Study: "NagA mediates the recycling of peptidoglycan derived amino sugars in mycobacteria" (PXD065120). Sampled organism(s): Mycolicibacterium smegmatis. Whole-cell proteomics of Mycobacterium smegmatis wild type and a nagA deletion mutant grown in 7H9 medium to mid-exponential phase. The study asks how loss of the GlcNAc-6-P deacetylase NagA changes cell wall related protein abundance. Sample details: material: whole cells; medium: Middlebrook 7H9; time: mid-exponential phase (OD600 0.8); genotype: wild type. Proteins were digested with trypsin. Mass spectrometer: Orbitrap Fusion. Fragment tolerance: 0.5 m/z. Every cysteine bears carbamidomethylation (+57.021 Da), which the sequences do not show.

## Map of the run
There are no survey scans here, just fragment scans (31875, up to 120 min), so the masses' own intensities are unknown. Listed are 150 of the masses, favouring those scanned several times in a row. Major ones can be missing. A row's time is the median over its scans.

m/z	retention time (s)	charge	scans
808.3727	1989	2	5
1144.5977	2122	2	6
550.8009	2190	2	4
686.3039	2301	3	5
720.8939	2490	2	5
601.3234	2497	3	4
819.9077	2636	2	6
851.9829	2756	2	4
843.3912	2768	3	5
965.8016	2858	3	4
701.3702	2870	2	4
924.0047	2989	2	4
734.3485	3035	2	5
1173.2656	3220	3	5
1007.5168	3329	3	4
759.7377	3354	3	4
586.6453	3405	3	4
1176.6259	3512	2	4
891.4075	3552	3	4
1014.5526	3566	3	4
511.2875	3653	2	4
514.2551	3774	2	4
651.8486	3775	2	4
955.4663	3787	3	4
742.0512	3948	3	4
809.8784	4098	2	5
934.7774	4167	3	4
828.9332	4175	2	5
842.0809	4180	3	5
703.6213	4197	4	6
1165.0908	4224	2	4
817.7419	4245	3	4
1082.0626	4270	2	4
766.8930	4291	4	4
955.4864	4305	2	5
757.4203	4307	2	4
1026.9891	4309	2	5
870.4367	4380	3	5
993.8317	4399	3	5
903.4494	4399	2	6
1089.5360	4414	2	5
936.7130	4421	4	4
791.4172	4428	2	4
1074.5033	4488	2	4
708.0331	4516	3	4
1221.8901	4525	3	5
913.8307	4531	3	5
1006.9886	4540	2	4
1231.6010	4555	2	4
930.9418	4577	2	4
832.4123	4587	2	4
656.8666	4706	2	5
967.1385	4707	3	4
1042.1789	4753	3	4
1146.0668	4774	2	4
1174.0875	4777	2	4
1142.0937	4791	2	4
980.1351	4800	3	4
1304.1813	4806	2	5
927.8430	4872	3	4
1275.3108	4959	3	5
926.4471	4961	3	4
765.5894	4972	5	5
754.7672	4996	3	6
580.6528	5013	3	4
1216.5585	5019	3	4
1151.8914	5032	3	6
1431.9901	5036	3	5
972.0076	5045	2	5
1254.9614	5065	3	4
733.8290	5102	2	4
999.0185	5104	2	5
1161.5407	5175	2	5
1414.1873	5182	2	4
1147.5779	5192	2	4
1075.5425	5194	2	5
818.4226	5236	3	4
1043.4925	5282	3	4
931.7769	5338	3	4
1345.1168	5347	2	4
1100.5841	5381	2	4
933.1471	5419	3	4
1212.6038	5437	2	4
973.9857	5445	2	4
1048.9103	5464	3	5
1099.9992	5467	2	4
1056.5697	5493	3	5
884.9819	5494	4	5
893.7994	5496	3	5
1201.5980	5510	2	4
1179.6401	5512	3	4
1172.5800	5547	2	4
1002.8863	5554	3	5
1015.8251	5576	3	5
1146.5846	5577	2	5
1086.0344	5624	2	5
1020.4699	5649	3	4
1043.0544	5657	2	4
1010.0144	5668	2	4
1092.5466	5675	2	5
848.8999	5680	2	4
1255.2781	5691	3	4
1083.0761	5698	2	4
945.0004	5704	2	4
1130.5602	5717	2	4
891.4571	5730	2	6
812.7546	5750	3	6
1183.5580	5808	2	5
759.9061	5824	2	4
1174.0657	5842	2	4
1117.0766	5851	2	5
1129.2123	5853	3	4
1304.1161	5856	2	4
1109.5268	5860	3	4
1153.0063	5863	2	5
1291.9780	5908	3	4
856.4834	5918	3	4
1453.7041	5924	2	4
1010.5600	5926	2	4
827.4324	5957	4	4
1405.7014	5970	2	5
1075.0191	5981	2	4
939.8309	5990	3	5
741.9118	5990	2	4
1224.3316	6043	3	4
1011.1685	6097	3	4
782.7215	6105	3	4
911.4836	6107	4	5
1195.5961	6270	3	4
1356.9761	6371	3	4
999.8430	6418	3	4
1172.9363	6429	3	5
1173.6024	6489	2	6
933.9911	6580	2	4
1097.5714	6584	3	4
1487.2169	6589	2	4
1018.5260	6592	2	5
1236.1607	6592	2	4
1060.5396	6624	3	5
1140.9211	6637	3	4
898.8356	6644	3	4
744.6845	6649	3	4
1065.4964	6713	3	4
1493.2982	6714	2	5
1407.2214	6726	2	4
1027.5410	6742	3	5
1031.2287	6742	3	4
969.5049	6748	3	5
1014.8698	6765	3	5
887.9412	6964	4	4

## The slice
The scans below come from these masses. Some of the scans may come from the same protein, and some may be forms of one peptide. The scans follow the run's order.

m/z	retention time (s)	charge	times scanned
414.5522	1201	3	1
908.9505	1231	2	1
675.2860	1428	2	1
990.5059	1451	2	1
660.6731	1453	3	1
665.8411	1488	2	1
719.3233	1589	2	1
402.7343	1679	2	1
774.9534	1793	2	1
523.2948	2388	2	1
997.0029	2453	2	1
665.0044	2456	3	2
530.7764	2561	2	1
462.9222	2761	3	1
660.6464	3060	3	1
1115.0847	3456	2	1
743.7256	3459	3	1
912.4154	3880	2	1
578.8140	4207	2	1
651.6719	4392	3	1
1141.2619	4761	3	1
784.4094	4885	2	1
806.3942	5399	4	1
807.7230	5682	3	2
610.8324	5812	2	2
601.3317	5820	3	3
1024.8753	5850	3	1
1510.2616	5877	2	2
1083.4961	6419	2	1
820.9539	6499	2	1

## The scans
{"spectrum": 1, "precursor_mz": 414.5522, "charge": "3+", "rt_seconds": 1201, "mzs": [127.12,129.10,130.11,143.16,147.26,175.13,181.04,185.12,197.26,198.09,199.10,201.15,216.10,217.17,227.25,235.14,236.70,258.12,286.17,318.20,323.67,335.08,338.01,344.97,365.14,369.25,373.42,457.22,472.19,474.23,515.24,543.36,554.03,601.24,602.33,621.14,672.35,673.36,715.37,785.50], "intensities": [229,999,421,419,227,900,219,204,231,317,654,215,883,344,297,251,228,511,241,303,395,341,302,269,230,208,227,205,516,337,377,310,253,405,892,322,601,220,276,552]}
Best hit: KSQILAEHCR, very strong, 99%
Annotation: 175.13 (y1); 198.09 (b2-H2O); 199.10 (b2-NH3); 216.10 (b2); 236.70 (y3^2+); 286.17 (b5^2+); 335.08 (y2); 457.22 (b4); 472.19 (y3); 601.24 (y4); 672.35 (y5); 673.36 (y5 M+1); 785.50 (y6)

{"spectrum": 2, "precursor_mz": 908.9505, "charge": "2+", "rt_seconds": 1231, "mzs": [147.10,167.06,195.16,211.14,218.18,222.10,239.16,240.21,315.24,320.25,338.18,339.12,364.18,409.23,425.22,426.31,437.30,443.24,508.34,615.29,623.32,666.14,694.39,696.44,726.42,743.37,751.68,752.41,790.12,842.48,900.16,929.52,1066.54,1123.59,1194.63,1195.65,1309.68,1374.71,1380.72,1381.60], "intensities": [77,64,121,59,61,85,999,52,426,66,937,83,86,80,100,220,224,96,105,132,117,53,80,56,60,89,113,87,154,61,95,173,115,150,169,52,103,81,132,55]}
Best hit: THVVADAGHSVQGDQPAK, very strong, 99%
Annotation: 147.10 (y1); 211.14 (a2); 218.18 (y2); 222.10 (b2-NH3); 239.16 (b2); 315.24 (y3); 320.25 (b3-H2O); 338.18 (b3); 409.23 (a4); 425.22 (y4-H2O); 426.31 (y4-NH3); 437.30 (b4); 443.24 (y4); 508.34 (b5); 615.29 (y6); 623.32 (b6); 694.39 (b7); 726.42 (y7-NH3); 743.37 (y7); 790.12 (y16^2+); 842.48 (y8); 900.16 (precursor-H2O^2+); 929.52 (y9); 1066.54 (y10); 1123.59 (y11); 1194.63 (y12); 1195.65 (y12 M+1); 1309.68 (y13); 1374.71 (b14); 1380.72 (y14); 1381.60 (y14 M+1)

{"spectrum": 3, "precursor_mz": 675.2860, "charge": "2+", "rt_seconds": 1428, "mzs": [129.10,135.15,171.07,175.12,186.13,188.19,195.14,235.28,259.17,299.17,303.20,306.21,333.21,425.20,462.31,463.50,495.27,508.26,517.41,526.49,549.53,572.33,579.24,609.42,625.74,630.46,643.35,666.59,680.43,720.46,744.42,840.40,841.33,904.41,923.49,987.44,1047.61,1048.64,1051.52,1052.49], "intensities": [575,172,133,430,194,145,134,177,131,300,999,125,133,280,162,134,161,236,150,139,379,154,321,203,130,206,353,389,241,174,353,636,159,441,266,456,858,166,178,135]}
Best hit: LGQM[Oxidation]CTAM[Oxidation]SYR, very strong, 99%
Annotation: 171.07 (b2); 175.12 (y1); 299.17 (b3); 425.20 (y3); 517.41 (y8-H2O^2+); 526.49 (y8^2+); 572.33 (y4); 643.35 (y5); 666.59 (precursor-H2O^2+); 744.42 (y6); 904.41 (y7); 1051.52 (y8); 1052.49 (y8 M+1)

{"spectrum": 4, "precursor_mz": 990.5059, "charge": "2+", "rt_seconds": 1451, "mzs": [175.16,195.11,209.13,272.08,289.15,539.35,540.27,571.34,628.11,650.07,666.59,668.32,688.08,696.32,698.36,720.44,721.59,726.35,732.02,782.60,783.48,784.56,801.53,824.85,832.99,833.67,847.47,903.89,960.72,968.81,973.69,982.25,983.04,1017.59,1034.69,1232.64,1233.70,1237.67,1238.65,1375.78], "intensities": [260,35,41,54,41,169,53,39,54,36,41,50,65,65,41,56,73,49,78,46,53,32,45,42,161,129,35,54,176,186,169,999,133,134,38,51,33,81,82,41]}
Best hit: VSETTAHGYPIREHINR, very strong, 99%
Annotation: 175.16 (y1); 272.08 (y2-NH3); 289.15 (y2); 539.35 (y4); 540.27 (y4 M+1); 571.34 (b6-H2O); 628.11 (y10^2+); 668.32 (y5); 696.32 (y11^2+); 698.36 (a7); 726.35 (b7); 732.02 (y12^2+); 782.60 (y13^2+); 783.48 (b8); 784.56 (b8 M+1); 832.99 (y14^2+); 1017.59 (y8-NH3); 1034.69 (y8); 1237.67 (y10-NH3)

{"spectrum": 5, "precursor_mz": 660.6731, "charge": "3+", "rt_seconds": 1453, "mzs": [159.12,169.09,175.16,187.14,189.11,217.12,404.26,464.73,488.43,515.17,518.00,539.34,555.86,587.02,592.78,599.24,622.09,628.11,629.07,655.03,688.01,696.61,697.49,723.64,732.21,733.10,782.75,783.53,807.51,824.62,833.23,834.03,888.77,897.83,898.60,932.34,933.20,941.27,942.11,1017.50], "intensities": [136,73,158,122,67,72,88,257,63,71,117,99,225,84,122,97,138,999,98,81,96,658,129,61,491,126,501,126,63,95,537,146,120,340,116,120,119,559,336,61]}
Same neutral mass as scan 4, in a different charge state and at about the same time. Recurring here: that scan's y1, y4, y10^2+, y11^2+, y12^2+, y13^2+ and y14^2+.
Best hit: VSETTAHGYPIREHINR, very strong, 99%
Annotation: 159.12 (a2); 169.09 (b2-H2O); 175.16 (y1); 187.14 (b2); 464.73 (b9-H2O^2+ or y11^3+); 488.43 (y12^3+); 518.00 (y8^2+); 539.34 (y4); 555.86 (y14^3+); 599.24 (y9^2+); 628.11 (y10^2+); 655.03 (precursor-H2O^3+); 696.61 (y11^2+); 732.21 (y12^2+); 782.75 (y13^2+); 807.51 (y6-NH3); 824.62 (y6 or y14-NH3^2+); 833.23 (y14^2+); 897.83 (y15^2+); 941.27 (y16^2+); 1017.50 (y8-NH3)

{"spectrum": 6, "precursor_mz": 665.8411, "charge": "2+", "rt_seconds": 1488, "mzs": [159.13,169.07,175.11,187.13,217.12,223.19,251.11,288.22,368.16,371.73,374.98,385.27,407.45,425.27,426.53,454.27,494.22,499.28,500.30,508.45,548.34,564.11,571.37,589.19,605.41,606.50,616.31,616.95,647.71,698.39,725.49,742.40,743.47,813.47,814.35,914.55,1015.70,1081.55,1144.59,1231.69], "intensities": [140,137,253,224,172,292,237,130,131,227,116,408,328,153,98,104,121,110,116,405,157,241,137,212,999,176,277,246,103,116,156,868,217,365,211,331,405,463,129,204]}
Compared with scan 4, this peptide measures about 649.33 Da lighter. The peaks in common include that scan's y1. Moved by the same mass, divided by the ion's charge: scan 4's y8 to 385.27 (y3 here), y11^2+ to 371.73 (y6^2+ here), y12^2+ to 407.45 (y7^2+ here), y14^2+ to 508.45 (y9^2+ here).
Best hit: VSETTAHGYPIR, very strong, 99%
Annotation: 159.13 (a2); 169.07 (b2-H2O); 175.11 (y1); 187.13 (b2); 288.22 (y2 or a3); 368.16 (y3-NH3); 371.73 (y6^2+); 385.27 (y3); 407.45 (y7^2+); 499.28 (y9-H2O^2+); 500.30 (b5-H2O); 508.45 (y9^2+); 548.34 (y4); 571.37 (b6-H2O); 589.19 (b6); 605.41 (y5); 606.50 (y5 M+1); 616.31 (y11^2+); 698.39 (a7); 725.49 (y6-NH3); 742.40 (y6); 743.47 (y6 M+1); 813.47 (y7); 814.35 (y7 M+1); 914.55 (y8); 1015.70 (y9); 1144.59 (y10); 1231.69 (y11)

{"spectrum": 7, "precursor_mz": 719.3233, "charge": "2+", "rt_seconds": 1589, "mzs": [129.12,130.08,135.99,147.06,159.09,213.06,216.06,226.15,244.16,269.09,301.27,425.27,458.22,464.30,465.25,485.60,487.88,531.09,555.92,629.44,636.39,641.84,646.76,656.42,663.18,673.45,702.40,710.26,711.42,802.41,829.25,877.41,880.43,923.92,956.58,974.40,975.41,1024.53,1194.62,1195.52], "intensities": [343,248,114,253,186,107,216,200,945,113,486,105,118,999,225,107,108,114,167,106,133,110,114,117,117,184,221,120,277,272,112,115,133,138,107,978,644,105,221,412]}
Best hit: SQWREDGDYGPK, very strong, 99%
Annotation: 129.12 (y1-H2O); 135.99 (imm Y); 147.06 (y1); 159.09 (imm W); 216.06 (b2); 226.15 (y2-H2O); 244.16 (y2); 301.27 (y3); 464.30 (y4); 465.25 (y4 M+1); 487.88 (b8^2+); 636.39 (y6); 710.26 (precursor-H2O^2+); 802.41 (b6); 880.43 (y8); 974.40 (b8); 975.41 (b8 M+1); 1194.62 (b10)

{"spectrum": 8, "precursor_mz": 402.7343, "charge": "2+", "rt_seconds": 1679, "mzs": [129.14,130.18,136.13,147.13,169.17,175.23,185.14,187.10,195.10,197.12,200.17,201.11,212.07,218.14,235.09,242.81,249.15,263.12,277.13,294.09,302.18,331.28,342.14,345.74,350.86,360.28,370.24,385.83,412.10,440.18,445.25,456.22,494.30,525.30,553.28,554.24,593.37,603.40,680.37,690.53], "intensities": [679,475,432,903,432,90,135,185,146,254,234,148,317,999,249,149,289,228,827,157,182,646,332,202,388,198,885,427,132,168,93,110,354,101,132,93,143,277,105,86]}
Best hit: NPVYLAK, very strong, 99%
Annotation: 129.14 (y1-H2O); 136.13 (imm Y); 147.13 (y1); 195.10 (b2-NH3); 200.17 (y2-H2O); 212.07 (b2); 218.14 (y2); 294.09 (b3-NH3); 331.28 (y3); 345.74 (y6^2+); 456.22 (b4-H2O); 494.30 (y4); 593.37 (y5); 690.53 (y6)

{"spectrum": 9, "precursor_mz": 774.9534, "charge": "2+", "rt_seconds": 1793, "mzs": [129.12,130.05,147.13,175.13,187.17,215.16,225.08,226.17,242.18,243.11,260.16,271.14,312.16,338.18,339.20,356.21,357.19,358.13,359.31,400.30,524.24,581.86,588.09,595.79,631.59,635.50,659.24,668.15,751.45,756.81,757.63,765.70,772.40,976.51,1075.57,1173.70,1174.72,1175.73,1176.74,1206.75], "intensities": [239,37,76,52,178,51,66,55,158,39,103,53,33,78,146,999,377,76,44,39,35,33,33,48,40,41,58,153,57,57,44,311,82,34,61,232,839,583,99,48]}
Best hit: TIKGEQKEYLVLK, very strong, 99%
Annotation: 129.12 (y1-H2O); 147.13 (y1); 187.17 (a2); 215.16 (b2); 242.18 (y2-H2O); 260.16 (y2); 400.30 (b4); 635.50 (y5); 668.15 (y11^2+); 765.70 (precursor-H2O^2+); 1173.70 (b10-NH3); 1206.75 (y10)

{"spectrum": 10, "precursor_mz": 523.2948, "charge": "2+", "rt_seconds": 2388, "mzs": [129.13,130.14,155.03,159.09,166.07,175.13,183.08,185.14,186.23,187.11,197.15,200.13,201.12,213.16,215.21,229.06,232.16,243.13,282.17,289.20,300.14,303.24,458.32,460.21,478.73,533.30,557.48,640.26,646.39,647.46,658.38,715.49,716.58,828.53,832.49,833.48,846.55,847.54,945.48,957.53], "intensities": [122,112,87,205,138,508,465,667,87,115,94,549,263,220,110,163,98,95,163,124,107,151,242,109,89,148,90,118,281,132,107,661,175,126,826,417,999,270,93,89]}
Best hit: AQMGTVALVR, very strong, 99%
Annotation: 175.13 (y1); 183.08 (b2-NH3); 200.13 (b2); 303.24 (a3); 458.32 (y4); 557.48 (y5); 658.38 (y6); 715.49 (y7); 716.58 (y7 M+1); 828.53 (y8-H2O); 846.55 (y8); 847.54 (y8 M+1); 957.53 (y9-NH3)

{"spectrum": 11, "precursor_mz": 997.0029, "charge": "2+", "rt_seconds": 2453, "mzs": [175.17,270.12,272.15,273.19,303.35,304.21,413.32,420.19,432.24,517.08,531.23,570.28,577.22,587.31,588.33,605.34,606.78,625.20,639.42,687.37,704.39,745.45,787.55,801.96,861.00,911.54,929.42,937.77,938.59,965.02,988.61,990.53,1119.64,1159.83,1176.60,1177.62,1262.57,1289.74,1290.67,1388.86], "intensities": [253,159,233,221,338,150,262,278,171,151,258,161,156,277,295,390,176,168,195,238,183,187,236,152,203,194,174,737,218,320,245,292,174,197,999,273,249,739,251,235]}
Best hit: SANFNAVIGESEKDVKER, very strong, 99%
Annotation: 175.17 (y1); 273.19 (b3); 304.21 (y2); 420.19 (b4); 432.24 (y3); 531.23 (y4); 587.31 (b6-H2O); 588.33 (b6-NH3); 605.34 (b6); 687.37 (b7-NH3); 704.39 (b7); 787.55 (y14^2+); 861.00 (y15^2+); 990.53 (y8); 1119.64 (y9); 1176.60 (y10); 1177.62 (y10 M+1); 1289.74 (y11); 1290.67 (y11 M+1); 1388.86 (y12)

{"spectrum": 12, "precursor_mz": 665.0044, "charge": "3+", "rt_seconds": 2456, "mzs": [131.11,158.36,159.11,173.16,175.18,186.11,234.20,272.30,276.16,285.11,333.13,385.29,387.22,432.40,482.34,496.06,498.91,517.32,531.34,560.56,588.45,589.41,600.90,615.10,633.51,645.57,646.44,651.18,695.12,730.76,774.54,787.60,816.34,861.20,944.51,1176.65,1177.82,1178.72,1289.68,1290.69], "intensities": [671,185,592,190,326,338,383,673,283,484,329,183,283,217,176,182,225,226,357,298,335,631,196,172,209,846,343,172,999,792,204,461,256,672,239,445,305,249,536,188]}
Same neutral mass as scan 11, at another charge and at about the same time. The peaks in common include scan 11's y1, y3, y4, y10, y11, y14^2+ and y15^2+.
Best hit: SANFNAVIGESEKDVKER, very strong, 99%
Annotation: 131.11 (a2); 159.11 (b2); 175.18 (y1); 432.40 (y3); 496.06 (y8^2+); 517.32 (b5-NH3); 531.34 (y4); 560.56 (y9^2+); 645.57 (y11^2+); 646.44 (y5); 695.12 (y12^2+); 730.76 (y13^2+); 774.54 (y6); 787.60 (y14^2+); 861.20 (y15^2+); 944.51 (y17-H2O^2+); 1176.65 (y10); 1177.82 (y10 M+1); 1289.68 (y11); 1290.69 (y11 M+1)

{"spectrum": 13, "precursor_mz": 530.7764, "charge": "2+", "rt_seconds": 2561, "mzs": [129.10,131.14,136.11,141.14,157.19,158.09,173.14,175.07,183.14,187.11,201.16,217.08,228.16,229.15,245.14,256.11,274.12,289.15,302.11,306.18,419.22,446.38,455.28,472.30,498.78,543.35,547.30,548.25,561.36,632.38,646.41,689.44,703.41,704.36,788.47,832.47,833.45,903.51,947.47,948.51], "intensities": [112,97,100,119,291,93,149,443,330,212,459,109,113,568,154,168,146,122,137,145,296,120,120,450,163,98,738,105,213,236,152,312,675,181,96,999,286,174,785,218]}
Best hit: LDEGVQIMR, very strong, 99%
Annotation: 157.19 (y1-H2O); 175.07 (y1); 201.16 (a2); 229.15 (b2); 274.12 (y4^2+); 289.15 (y2-NH3); 306.18 (y2); 419.22 (y3); 547.30 (y4); 548.25 (y4 M+1); 646.41 (y5); 703.41 (y6); 704.36 (y6 M+1); 832.47 (y7); 833.45 (y7 M+1); 947.47 (y8); 948.51 (y8 M+1)

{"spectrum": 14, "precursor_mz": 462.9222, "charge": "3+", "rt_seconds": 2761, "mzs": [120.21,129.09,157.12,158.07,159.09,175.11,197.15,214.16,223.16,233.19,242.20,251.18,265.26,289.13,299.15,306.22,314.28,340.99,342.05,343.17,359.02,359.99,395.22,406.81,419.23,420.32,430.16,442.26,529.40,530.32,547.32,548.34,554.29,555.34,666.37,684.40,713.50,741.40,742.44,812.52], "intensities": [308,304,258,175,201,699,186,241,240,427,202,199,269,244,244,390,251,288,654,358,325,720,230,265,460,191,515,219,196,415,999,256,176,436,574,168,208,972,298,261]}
Compared with scan 13, this peptide measures about 326.21 Da heavier. Recurring here: that scan's y1, y2, y3 and y4. Shifted by that mass: scan 13's b2 to 555.34 (b5 here).
Best hit: LGRLDEGVQIMR, very strong, 99%
Annotation: 157.12 (y1-H2O); 175.11 (y1); 289.13 (y2-NH3); 299.15 (a3); 306.22 (y2); 419.23 (y3); 529.40 (y4-H2O); 547.32 (y4); 548.34 (y4 M+1); 555.34 (b5); 684.40 (b6); 741.40 (b7); 742.44 (b7 M+1)

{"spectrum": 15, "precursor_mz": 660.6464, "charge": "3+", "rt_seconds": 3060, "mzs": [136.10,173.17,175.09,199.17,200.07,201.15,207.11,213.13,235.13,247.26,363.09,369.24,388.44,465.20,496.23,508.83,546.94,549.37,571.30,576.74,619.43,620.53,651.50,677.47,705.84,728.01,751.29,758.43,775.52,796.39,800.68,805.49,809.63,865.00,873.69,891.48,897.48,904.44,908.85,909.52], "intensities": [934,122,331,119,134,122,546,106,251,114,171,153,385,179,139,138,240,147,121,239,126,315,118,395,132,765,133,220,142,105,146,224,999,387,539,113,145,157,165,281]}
Best hit: YAQYTNFTSEPEAFRR, very strong, 99%
Annotation: 136.10 (imm Y); 175.09 (y1); 207.11 (a2); 235.13 (b2); 363.09 (b3); 388.44 (y6^2+); 496.23 (y8^2+); 546.94 (y9^2+); 549.37 (y4); 620.53 (y10^2+); 677.47 (y11^2+); 728.01 (y12^2+); 758.43 (y6-NH3); 775.52 (y6); 809.63 (y13^2+); 873.69 (y14^2+); 904.44 (y7); 908.85 (y15^2+)

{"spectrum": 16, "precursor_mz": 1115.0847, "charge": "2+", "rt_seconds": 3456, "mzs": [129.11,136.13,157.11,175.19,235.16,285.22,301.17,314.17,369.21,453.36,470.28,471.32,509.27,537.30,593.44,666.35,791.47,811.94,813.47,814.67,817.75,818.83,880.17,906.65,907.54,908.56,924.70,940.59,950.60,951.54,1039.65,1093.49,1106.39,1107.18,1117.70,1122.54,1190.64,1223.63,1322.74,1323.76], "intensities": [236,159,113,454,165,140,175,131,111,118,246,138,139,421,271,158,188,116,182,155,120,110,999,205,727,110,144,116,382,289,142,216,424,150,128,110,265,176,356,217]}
Best hit: VAQGDLTVRVPADNAEYVGVR, strong, 90%
Annotation: 136.13 (imm Y); 157.11 (y1-H2O); 175.19 (y1); 314.17 (y3-NH3); 453.36 (b5-H2O); 471.32 (b5); 593.44 (y5); 880.17 (y16^2+); 907.54 (y8); 908.56 (y8 M+1); 940.59 (b9); 1039.65 (b10); 1093.49 (y10); 1106.39 (precursor-H2O^2+); 1190.64 (y11); 1322.74 (b13); 1323.76 (b13 M+1)

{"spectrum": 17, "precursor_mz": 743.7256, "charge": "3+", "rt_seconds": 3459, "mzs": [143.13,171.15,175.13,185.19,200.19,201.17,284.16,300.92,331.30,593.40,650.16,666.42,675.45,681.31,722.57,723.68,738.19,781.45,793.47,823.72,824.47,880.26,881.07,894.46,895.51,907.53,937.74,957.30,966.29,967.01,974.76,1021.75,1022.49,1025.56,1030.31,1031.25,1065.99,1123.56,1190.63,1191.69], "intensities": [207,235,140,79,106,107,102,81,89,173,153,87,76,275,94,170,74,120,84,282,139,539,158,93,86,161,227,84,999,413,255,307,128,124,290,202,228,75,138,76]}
The same neutral mass as scan 16, in a different charge state and at about the same time. The peaks in common include scan 16's y1, y5, y8, y11 and y16^2+.
Best hit: VAQGDLTVRVPADNAEYVGVR, very strong, 99%
Annotation: 143.13 (a2); 171.15 (b2); 175.13 (y1); 331.30 (y3); 593.40 (y5); 722.57 (y6); 723.68 (y13^2+); 793.47 (y7); 823.72 (y15^2+); 880.26 (y16^2+); 907.53 (y8); 937.74 (y17^2+); 966.29 (y18^2+); 1022.49 (y9); 1030.31 (y19^2+); 1065.99 (y20^2+); 1190.63 (y11); 1191.69 (y11 M+1)

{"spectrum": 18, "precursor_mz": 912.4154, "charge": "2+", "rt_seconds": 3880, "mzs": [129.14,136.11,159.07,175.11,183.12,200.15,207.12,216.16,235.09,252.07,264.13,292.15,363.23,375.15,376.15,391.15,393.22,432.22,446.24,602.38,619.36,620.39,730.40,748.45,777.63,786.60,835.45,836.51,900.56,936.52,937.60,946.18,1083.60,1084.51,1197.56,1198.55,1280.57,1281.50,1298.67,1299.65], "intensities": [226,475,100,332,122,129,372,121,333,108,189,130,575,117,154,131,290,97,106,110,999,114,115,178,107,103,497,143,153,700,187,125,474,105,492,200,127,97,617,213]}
Relative to scan 15, this peptide measures about 156.10 Da lighter. Recurring here: scan 15's b2, b3 and y1. Shifted by that mass: that scan's y4 to 393.22 (y3 here), y6 to 619.36 (y5 here), y7 to 748.45 (y6 here).
Best hit: YAQYTNFTSEPEAFR, very strong, 99%
Annotation: 175.11 (y1); 207.12 (a2); 235.09 (b2); 363.23 (b3); 393.22 (y3); 602.38 (y5-NH3); 619.36 (y5); 620.39 (y5 M+1); 730.40 (y6-H2O); 748.45 (y6); 786.60 (y13-H2O^2+); 835.45 (y7); 836.51 (y7 M+1); 936.52 (y8); 937.60 (y8 M+1); 1083.60 (y9); 1084.51 (y9 M+1); 1197.56 (y10); 1198.55 (y10 M+1); 1280.57 (y11-H2O); 1281.50 (y11-H2O M+1); 1298.67 (y11); 1299.65 (y11 M+1)

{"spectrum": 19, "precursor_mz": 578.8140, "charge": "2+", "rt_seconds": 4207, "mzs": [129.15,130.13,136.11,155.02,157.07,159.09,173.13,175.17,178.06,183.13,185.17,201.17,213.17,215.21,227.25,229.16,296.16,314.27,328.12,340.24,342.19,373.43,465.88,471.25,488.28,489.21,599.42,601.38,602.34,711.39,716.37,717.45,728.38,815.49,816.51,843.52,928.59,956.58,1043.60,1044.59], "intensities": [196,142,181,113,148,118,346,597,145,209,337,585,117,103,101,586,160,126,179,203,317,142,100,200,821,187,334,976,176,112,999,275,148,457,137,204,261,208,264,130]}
Best hit: LDLVDIPTDR, very strong, 99%
Annotation: 157.07 (y1-H2O); 175.17 (y1); 201.17 (a2); 229.16 (b2); 314.27 (a3); 342.19 (b3); 471.25 (y4-NH3); 488.28 (y4); 489.21 (y4 M+1); 601.38 (y5); 602.34 (y5 M+1); 716.37 (y6); 717.45 (y6 M+1); 815.49 (y7); 816.51 (y7 M+1); 928.59 (y8); 1043.60 (y9); 1044.59 (y9 M+1)

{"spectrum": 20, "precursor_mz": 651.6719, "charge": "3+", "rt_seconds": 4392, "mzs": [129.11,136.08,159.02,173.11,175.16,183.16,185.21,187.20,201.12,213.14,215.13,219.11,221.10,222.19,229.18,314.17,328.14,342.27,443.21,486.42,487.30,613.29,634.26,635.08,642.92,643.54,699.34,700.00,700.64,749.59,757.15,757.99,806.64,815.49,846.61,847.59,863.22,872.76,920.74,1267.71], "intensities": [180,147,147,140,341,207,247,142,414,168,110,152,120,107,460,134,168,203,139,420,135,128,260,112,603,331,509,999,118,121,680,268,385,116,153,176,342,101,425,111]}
Relative to scan 19, this peptide measures about 796.38 Da heavier. Recurring here: scan 19's b2, b3 and y1.
Best hit: LDLVDIPTDRHWSVMR, very strong, 99%
Annotation: 159.02 (imm W); 175.16 (y1); 201.12 (a2); 229.18 (b2); 314.17 (a3); 342.27 (b3); 486.42 (y7^2+); 642.92 (y10^2+); 699.34 (y11^2+); 757.15 (y12^2+); 806.64 (y13^2+); 815.49 (y6); 863.22 (y14^2+); 920.74 (y15^2+); 1267.71 (y10-NH3)

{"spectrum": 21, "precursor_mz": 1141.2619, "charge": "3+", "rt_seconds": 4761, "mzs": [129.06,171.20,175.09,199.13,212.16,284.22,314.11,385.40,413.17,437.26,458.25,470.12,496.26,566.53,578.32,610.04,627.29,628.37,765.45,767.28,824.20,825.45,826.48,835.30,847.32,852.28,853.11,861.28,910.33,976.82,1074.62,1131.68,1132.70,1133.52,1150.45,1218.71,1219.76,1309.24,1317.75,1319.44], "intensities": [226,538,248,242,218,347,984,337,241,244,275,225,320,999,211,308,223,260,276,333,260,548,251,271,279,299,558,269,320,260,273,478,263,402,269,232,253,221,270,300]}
Best hit: VVDVSGPNGPTTASVSTGHLLDVSPPGDGVIAHLR, strong, 90%
Annotation: 171.20 (a2); 175.09 (y1); 199.13 (b2); 314.11 (b3); 413.17 (b4); 496.26 (y4); 566.53 (y11^2+); 610.04 (y12^2+); 765.45 (y7); 825.45 (b9); 826.48 (b9 M+1); 1131.68 (y11); 1132.70 (y11 M+1); 1218.71 (y12); 1317.75 (y13)

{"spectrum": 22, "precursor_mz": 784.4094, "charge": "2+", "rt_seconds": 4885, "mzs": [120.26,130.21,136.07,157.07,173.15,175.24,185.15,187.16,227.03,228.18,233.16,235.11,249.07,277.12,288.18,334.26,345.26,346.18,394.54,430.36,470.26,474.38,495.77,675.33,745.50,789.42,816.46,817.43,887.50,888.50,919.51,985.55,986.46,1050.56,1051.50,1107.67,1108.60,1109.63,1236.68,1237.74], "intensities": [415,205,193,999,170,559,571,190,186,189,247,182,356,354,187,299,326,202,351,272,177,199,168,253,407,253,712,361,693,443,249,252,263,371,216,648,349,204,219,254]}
Best hit: AIFEGYAAASIEGIR, very strong, 99%
Annotation: 120.26 (imm F); 136.07 (imm Y); 157.07 (a2); 175.24 (y1); 185.15 (b2); 288.18 (y2); 345.26 (y3); 474.38 (y4); 745.50 (y7); 816.46 (y8); 817.43 (y8 M+1); 887.50 (y9); 888.50 (y9 M+1); 1050.56 (y10); 1051.50 (y10 M+1); 1107.67 (y11); 1108.60 (y11 M+1); 1236.68 (y12)

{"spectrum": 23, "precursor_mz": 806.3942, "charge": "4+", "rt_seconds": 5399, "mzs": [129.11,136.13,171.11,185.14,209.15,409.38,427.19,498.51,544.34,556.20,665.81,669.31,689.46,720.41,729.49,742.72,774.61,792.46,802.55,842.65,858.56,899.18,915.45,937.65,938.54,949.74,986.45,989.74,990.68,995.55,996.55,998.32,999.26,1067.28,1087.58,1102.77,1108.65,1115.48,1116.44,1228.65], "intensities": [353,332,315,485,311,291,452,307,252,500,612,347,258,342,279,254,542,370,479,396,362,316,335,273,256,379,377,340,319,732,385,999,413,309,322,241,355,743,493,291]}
Best hit: STTHEISDDELPTLDEFALLHENAAQIGR, very strong, 99%
Annotation: 171.11 (b2-H2O); 427.19 (b4); 498.51 (y9^2+); 544.34 (y5); 556.20 (b5); 665.81 (y18^3+); 669.31 (b6); 720.41 (y13^2+); 729.49 (y7); 842.65 (y15^2+); 858.56 (y8); 899.18 (y16^2+); 949.74 (y17^2+); 986.45 (b9); 995.55 (y9); 996.55 (y9 M+1); 998.32 (y18^2+); 1108.65 (y10); 1115.48 (b10); 1116.44 (b10 M+1); 1228.65 (b11)

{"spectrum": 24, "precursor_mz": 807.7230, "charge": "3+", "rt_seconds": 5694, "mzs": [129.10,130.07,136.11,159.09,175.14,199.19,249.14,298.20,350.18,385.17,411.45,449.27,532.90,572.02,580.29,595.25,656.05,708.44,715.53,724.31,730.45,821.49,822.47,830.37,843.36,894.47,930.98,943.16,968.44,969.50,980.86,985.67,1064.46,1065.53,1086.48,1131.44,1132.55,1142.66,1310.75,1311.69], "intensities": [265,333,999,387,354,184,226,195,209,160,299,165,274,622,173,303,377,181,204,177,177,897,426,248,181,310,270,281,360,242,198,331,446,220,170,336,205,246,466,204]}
Best hit: VRDLGCEYAILYFPEAAYDR, strong, 90%
Annotation: 136.11 (imm Y); 175.14 (y1); 298.20 (y5^2+); 411.45 (y7^2+); 532.90 (b9^2+); 580.29 (b10-H2O^2+); 595.25 (y5); 724.31 (y6); 821.49 (y7); 822.47 (y7 M+1); 830.37 (b7); 968.44 (y8); 1064.46 (b9); 1065.53 (b9 M+1); 1131.44 (y9); 1132.55 (y9 M+1)

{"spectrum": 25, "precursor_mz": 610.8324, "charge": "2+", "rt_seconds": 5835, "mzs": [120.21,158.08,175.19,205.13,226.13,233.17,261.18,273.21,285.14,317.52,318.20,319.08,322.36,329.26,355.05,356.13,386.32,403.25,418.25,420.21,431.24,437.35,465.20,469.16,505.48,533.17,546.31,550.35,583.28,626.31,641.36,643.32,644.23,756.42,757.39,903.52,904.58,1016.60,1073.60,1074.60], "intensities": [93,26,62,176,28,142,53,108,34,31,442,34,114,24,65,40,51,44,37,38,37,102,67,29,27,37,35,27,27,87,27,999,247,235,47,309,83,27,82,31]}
Best hit: FGLFIPQGWR, very strong, 99%
Annotation: 158.08 (y1-NH3); 175.19 (y1); 205.13 (b2); 318.20 (b3); 322.36 (y5^2+); 418.25 (y3); 437.35 (a4); 465.20 (b4); 546.31 (y4); 550.35 (a5); 626.31 (y5-NH3); 643.32 (y5); 644.23 (y5 M+1); 756.42 (y6); 757.39 (y6 M+1); 903.52 (y7); 904.58 (y7 M+1); 1016.60 (y8); 1073.60 (y9); 1074.60 (y9 M+1)

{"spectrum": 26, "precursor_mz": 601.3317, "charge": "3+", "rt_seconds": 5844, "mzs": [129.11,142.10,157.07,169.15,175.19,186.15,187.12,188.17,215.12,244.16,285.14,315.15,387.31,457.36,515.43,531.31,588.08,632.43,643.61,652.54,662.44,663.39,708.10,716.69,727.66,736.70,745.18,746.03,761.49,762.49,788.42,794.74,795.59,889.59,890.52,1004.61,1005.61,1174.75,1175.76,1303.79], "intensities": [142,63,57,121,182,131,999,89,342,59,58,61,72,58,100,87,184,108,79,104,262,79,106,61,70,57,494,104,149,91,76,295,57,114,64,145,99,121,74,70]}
Best hit: DVVGQEGLDKVFQVLR, very strong, 99%
Annotation: 157.07 (y1-H2O); 175.19 (y1); 186.15 (b4^2+); 187.12 (a2); 215.12 (b2); 387.31 (y3); 457.36 (b9^2+); 515.43 (y4); 588.08 (y10^2+); 643.61 (y11-H2O^2+); 652.54 (y11^2+); 662.44 (y5); 663.39 (y5 M+1); 716.69 (y12^2+); 745.18 (y13^2+); 761.49 (y6); 762.49 (y6 M+1); 794.74 (y14^2+); 889.59 (y7); 890.52 (y7 M+1); 1004.61 (y8); 1005.61 (y8 M+1); 1174.75 (y10); 1175.76 (y10 M+1); 1303.79 (y11)

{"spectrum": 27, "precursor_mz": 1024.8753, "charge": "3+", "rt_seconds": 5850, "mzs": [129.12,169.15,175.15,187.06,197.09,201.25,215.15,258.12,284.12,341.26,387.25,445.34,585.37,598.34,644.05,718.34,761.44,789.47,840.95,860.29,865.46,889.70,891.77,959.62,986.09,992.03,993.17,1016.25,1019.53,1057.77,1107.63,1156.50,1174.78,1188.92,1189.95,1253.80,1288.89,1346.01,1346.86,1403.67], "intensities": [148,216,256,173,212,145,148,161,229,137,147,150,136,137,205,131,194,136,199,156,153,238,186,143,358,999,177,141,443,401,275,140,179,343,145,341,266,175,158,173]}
Against scan 26, this peptide measures about 1270.63 Da heavier. Shared peaks include that scan's y1, y3, y6, y7 and y10.
Best hit: VPADNAEYVGVRDVVGQEGLDKVFQVLR, very strong, 99%
Annotation: 169.15 (a2); 175.15 (y1); 197.09 (b2); 258.12 (y4^2+); 387.25 (y3); 445.34 (y7^2+); 761.44 (y6); 860.29 (b8); 889.70 (y7); 959.62 (b9 or y26^3+); 986.09 (y27-H2O^3+); 992.03 (y27^3+); 1016.25 (b10); 1057.77 (y19^2+); 1156.50 (b22^2+); 1174.78 (y10); 1188.92 (y21^2+); 1288.89 (y23^2+); 1346.01 (y24^2+); 1403.67 (y25^2+)

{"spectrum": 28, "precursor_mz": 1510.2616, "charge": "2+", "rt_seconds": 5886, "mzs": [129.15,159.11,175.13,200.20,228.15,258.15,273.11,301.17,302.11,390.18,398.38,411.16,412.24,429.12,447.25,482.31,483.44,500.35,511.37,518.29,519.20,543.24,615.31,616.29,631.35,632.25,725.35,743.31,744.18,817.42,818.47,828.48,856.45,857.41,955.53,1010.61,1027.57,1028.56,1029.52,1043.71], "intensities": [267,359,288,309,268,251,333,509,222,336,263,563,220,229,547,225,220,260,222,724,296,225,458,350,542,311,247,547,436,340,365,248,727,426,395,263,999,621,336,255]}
Best hit: HYQADGAIVSPTPLQEDGIPLWIAGGGEK, strong, 90%
Annotation: 129.15 (y1-H2O); 159.11 (imm W); 258.15 (y2-H2O); 273.11 (a2); 301.17 (b2); 390.18 (y4); 411.16 (b3-H2O); 429.12 (b3); 447.25 (y5); 482.31 (b4-H2O); 500.35 (b4); 518.29 (y6); 519.20 (y6 M+1); 615.31 (b5); 631.35 (y7); 725.35 (b7-H2O); 743.31 (b7); 817.42 (y8); 828.48 (a8); 856.45 (b8); 857.41 (b8 M+1); 955.53 (b9); 1010.61 (y10-NH3); 1027.57 (y10); 1028.56 (y10 M+1)

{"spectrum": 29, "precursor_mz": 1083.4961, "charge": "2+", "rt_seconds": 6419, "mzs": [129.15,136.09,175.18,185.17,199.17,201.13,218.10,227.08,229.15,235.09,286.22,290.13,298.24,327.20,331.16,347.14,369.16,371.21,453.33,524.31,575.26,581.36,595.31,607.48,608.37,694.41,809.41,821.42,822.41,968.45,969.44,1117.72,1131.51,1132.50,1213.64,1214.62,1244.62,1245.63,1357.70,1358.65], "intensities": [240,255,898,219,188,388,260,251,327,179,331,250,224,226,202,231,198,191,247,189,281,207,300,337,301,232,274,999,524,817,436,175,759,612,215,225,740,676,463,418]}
Against scan 24, the neutral mass is about 255.17 Da lighter. Shared peaks include that scan's y1, y5, y7, y8 and y9. Shifted by that mass: scan 24's b7 to 575.26 (b5 here), b9 to 809.41 (b7 here).
Best hit: DLGCEYAILYFPEAAYDR, very strong, 99%
Annotation: 136.09 (imm Y); 175.18 (y1); 201.13 (a2); 229.15 (b2); 286.22 (b3); 290.13 (y2); 453.33 (y3); 524.31 (y4); 575.26 (b5); 595.31 (y5); 809.41 (b7); 821.42 (y7); 822.41 (y7 M+1); 968.45 (y8); 969.44 (y8 M+1); 1131.51 (y9); 1132.50 (y9 M+1); 1244.62 (y10); 1245.63 (y10 M+1); 1357.70 (y11); 1358.65 (y11 M+1)

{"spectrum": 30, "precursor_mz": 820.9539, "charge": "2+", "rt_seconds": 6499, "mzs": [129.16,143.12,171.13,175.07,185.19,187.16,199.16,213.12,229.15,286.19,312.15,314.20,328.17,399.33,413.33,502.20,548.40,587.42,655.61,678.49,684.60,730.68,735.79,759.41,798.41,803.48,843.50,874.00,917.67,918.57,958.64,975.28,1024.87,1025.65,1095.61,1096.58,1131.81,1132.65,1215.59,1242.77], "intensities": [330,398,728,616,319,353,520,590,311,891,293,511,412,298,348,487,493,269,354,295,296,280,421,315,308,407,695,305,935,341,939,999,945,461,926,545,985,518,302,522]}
Best hit: GIDLFHDLVETLIR, very strong, 99%
Annotation: 143.12 (a2); 171.13 (b2); 175.07 (y1); 286.19 (b3); 399.33 (b4); 502.20 (y4); 548.40 (y9^2+); 678.49 (y11^2+); 730.68 (y6); 798.41 (b7); 843.50 (y7); 958.64 (y8); 1095.61 (y9); 1096.58 (y9 M+1); 1242.77 (y10)

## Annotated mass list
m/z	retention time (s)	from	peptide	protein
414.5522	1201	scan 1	KSQILAEHCR	Luciferase-like protein (I7GFN4)
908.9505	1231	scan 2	THVVADAGHSVQGDQPAK	Hydrolase (A0R7G7)
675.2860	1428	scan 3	LGQM[Oxidation]CTAM[Oxidation]SYR	Luciferase-like protein (I7GFN4)
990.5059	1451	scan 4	VSETTAHGYPIREHINR	Type 1 encapsulin shell protein (A0R4H0)
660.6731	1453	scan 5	VSETTAHGYPIREHINR	Type 1 encapsulin shell protein (A0R4H0)
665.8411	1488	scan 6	VSETTAHGYPIR	Type 1 encapsulin shell protein (A0R4H0)
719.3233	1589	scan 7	SQWREDGDYGPK	Hydrolase (A0R7G7)
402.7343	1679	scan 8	NPVYLAK	Luciferase-like protein (I7GFN4)
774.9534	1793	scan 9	TIKGEQKEYLVLK	carD
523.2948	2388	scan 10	AQMGTVALVR	Hydrolase (A0R7G7)
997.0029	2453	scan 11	SANFNAVIGESEKDVKER	Luciferase-like protein (I7GFN4)
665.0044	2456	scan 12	SANFNAVIGESEKDVKER	Luciferase-like protein (I7GFN4)
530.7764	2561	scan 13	LDEGVQIMR	Luciferase-like protein (I7GFN4)
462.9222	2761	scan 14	LGRLDEGVQIMR	Luciferase-like protein (I7GFN4)
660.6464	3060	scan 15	YAQYTNFTSEPEAFRR	Luciferase-like protein (I7GFN4)
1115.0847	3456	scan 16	VAQGDLTVRVPADNAEYVGVR	carD
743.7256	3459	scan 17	VAQGDLTVRVPADNAEYVGVR	carD
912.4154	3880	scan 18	YAQYTNFTSEPEAFR	Luciferase-like protein (I7GFN4)
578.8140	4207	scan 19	LDLVDIPTDR	Luciferase-like protein (I7GFN4)
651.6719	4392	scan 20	LDLVDIPTDRHWSVMR	Luciferase-like protein (I7GFN4)
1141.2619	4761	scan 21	VVDVSGPNGPTTASVSTGHLLDVSPPGDGVIAHLR	Type 1 encapsulin shell protein (A0R4H0)
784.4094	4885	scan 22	AIFEGYAAASIEGIR	Type 1 encapsulin shell protein (A0R4H0)
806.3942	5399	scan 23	STTHEISDDELPTLDEFALLHENAAQIGR	Hydrolase (A0R7G7)
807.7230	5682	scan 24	VRDLGCEYAILYFPEAAYDR	Luciferase-like protein (I7GFN4)
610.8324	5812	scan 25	FGLFIPQGWR	Luciferase-like protein (I7GFN4)
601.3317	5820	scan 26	DVVGQEGLDKVFQVLR	carD
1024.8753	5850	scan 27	VPADNAEYVGVRDVVGQEGLDKVFQVLR	carD
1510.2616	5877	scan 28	HYQADGAIVSPTPLQEDGIPLWIAGGGEK	Luciferase-like protein (I7GFN4)
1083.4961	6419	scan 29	DLGCEYAILYFPEAAYDR	Luciferase-like protein (I7GFN4)
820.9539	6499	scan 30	GIDLFHDLVETLIR	Transcriptional regulatory protein (I7F903)

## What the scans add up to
- Scans 1, 3, 8, 11, 12, 13, 14, 15, 18, 19, 20, 24, 25, 28 and 29: 14 peptides of Luciferase-like protein (MSMEI_5564, I7GFN4). These scans cover residues 3-28, 79-96, 136-147, 161-189, 198-223, 235-252 and 296-315 of its 330 residues.
- Scans 2, 7, 10 and 23: 4 peptides of Hydrolase (MSMEG_6906, A0R7G7). These scans cover residues 2-30, 92-103, 166-175 and 274-291 of its 304 residues.
- Scans 4, 5, 6, 21 and 22: 4 peptides of Type 1 encapsulin shell protein (MSMEG_5830, A0R4H0). These scans cover residues 36-70, 118-132 and 181-197 of its 265 residues.
- Scans 9, 16, 17, 26 and 27: 4 peptides of RNA polymerase-binding transcription factor CarD (carD, A0R561). These scans cover residues 26-75 of its 162 residues.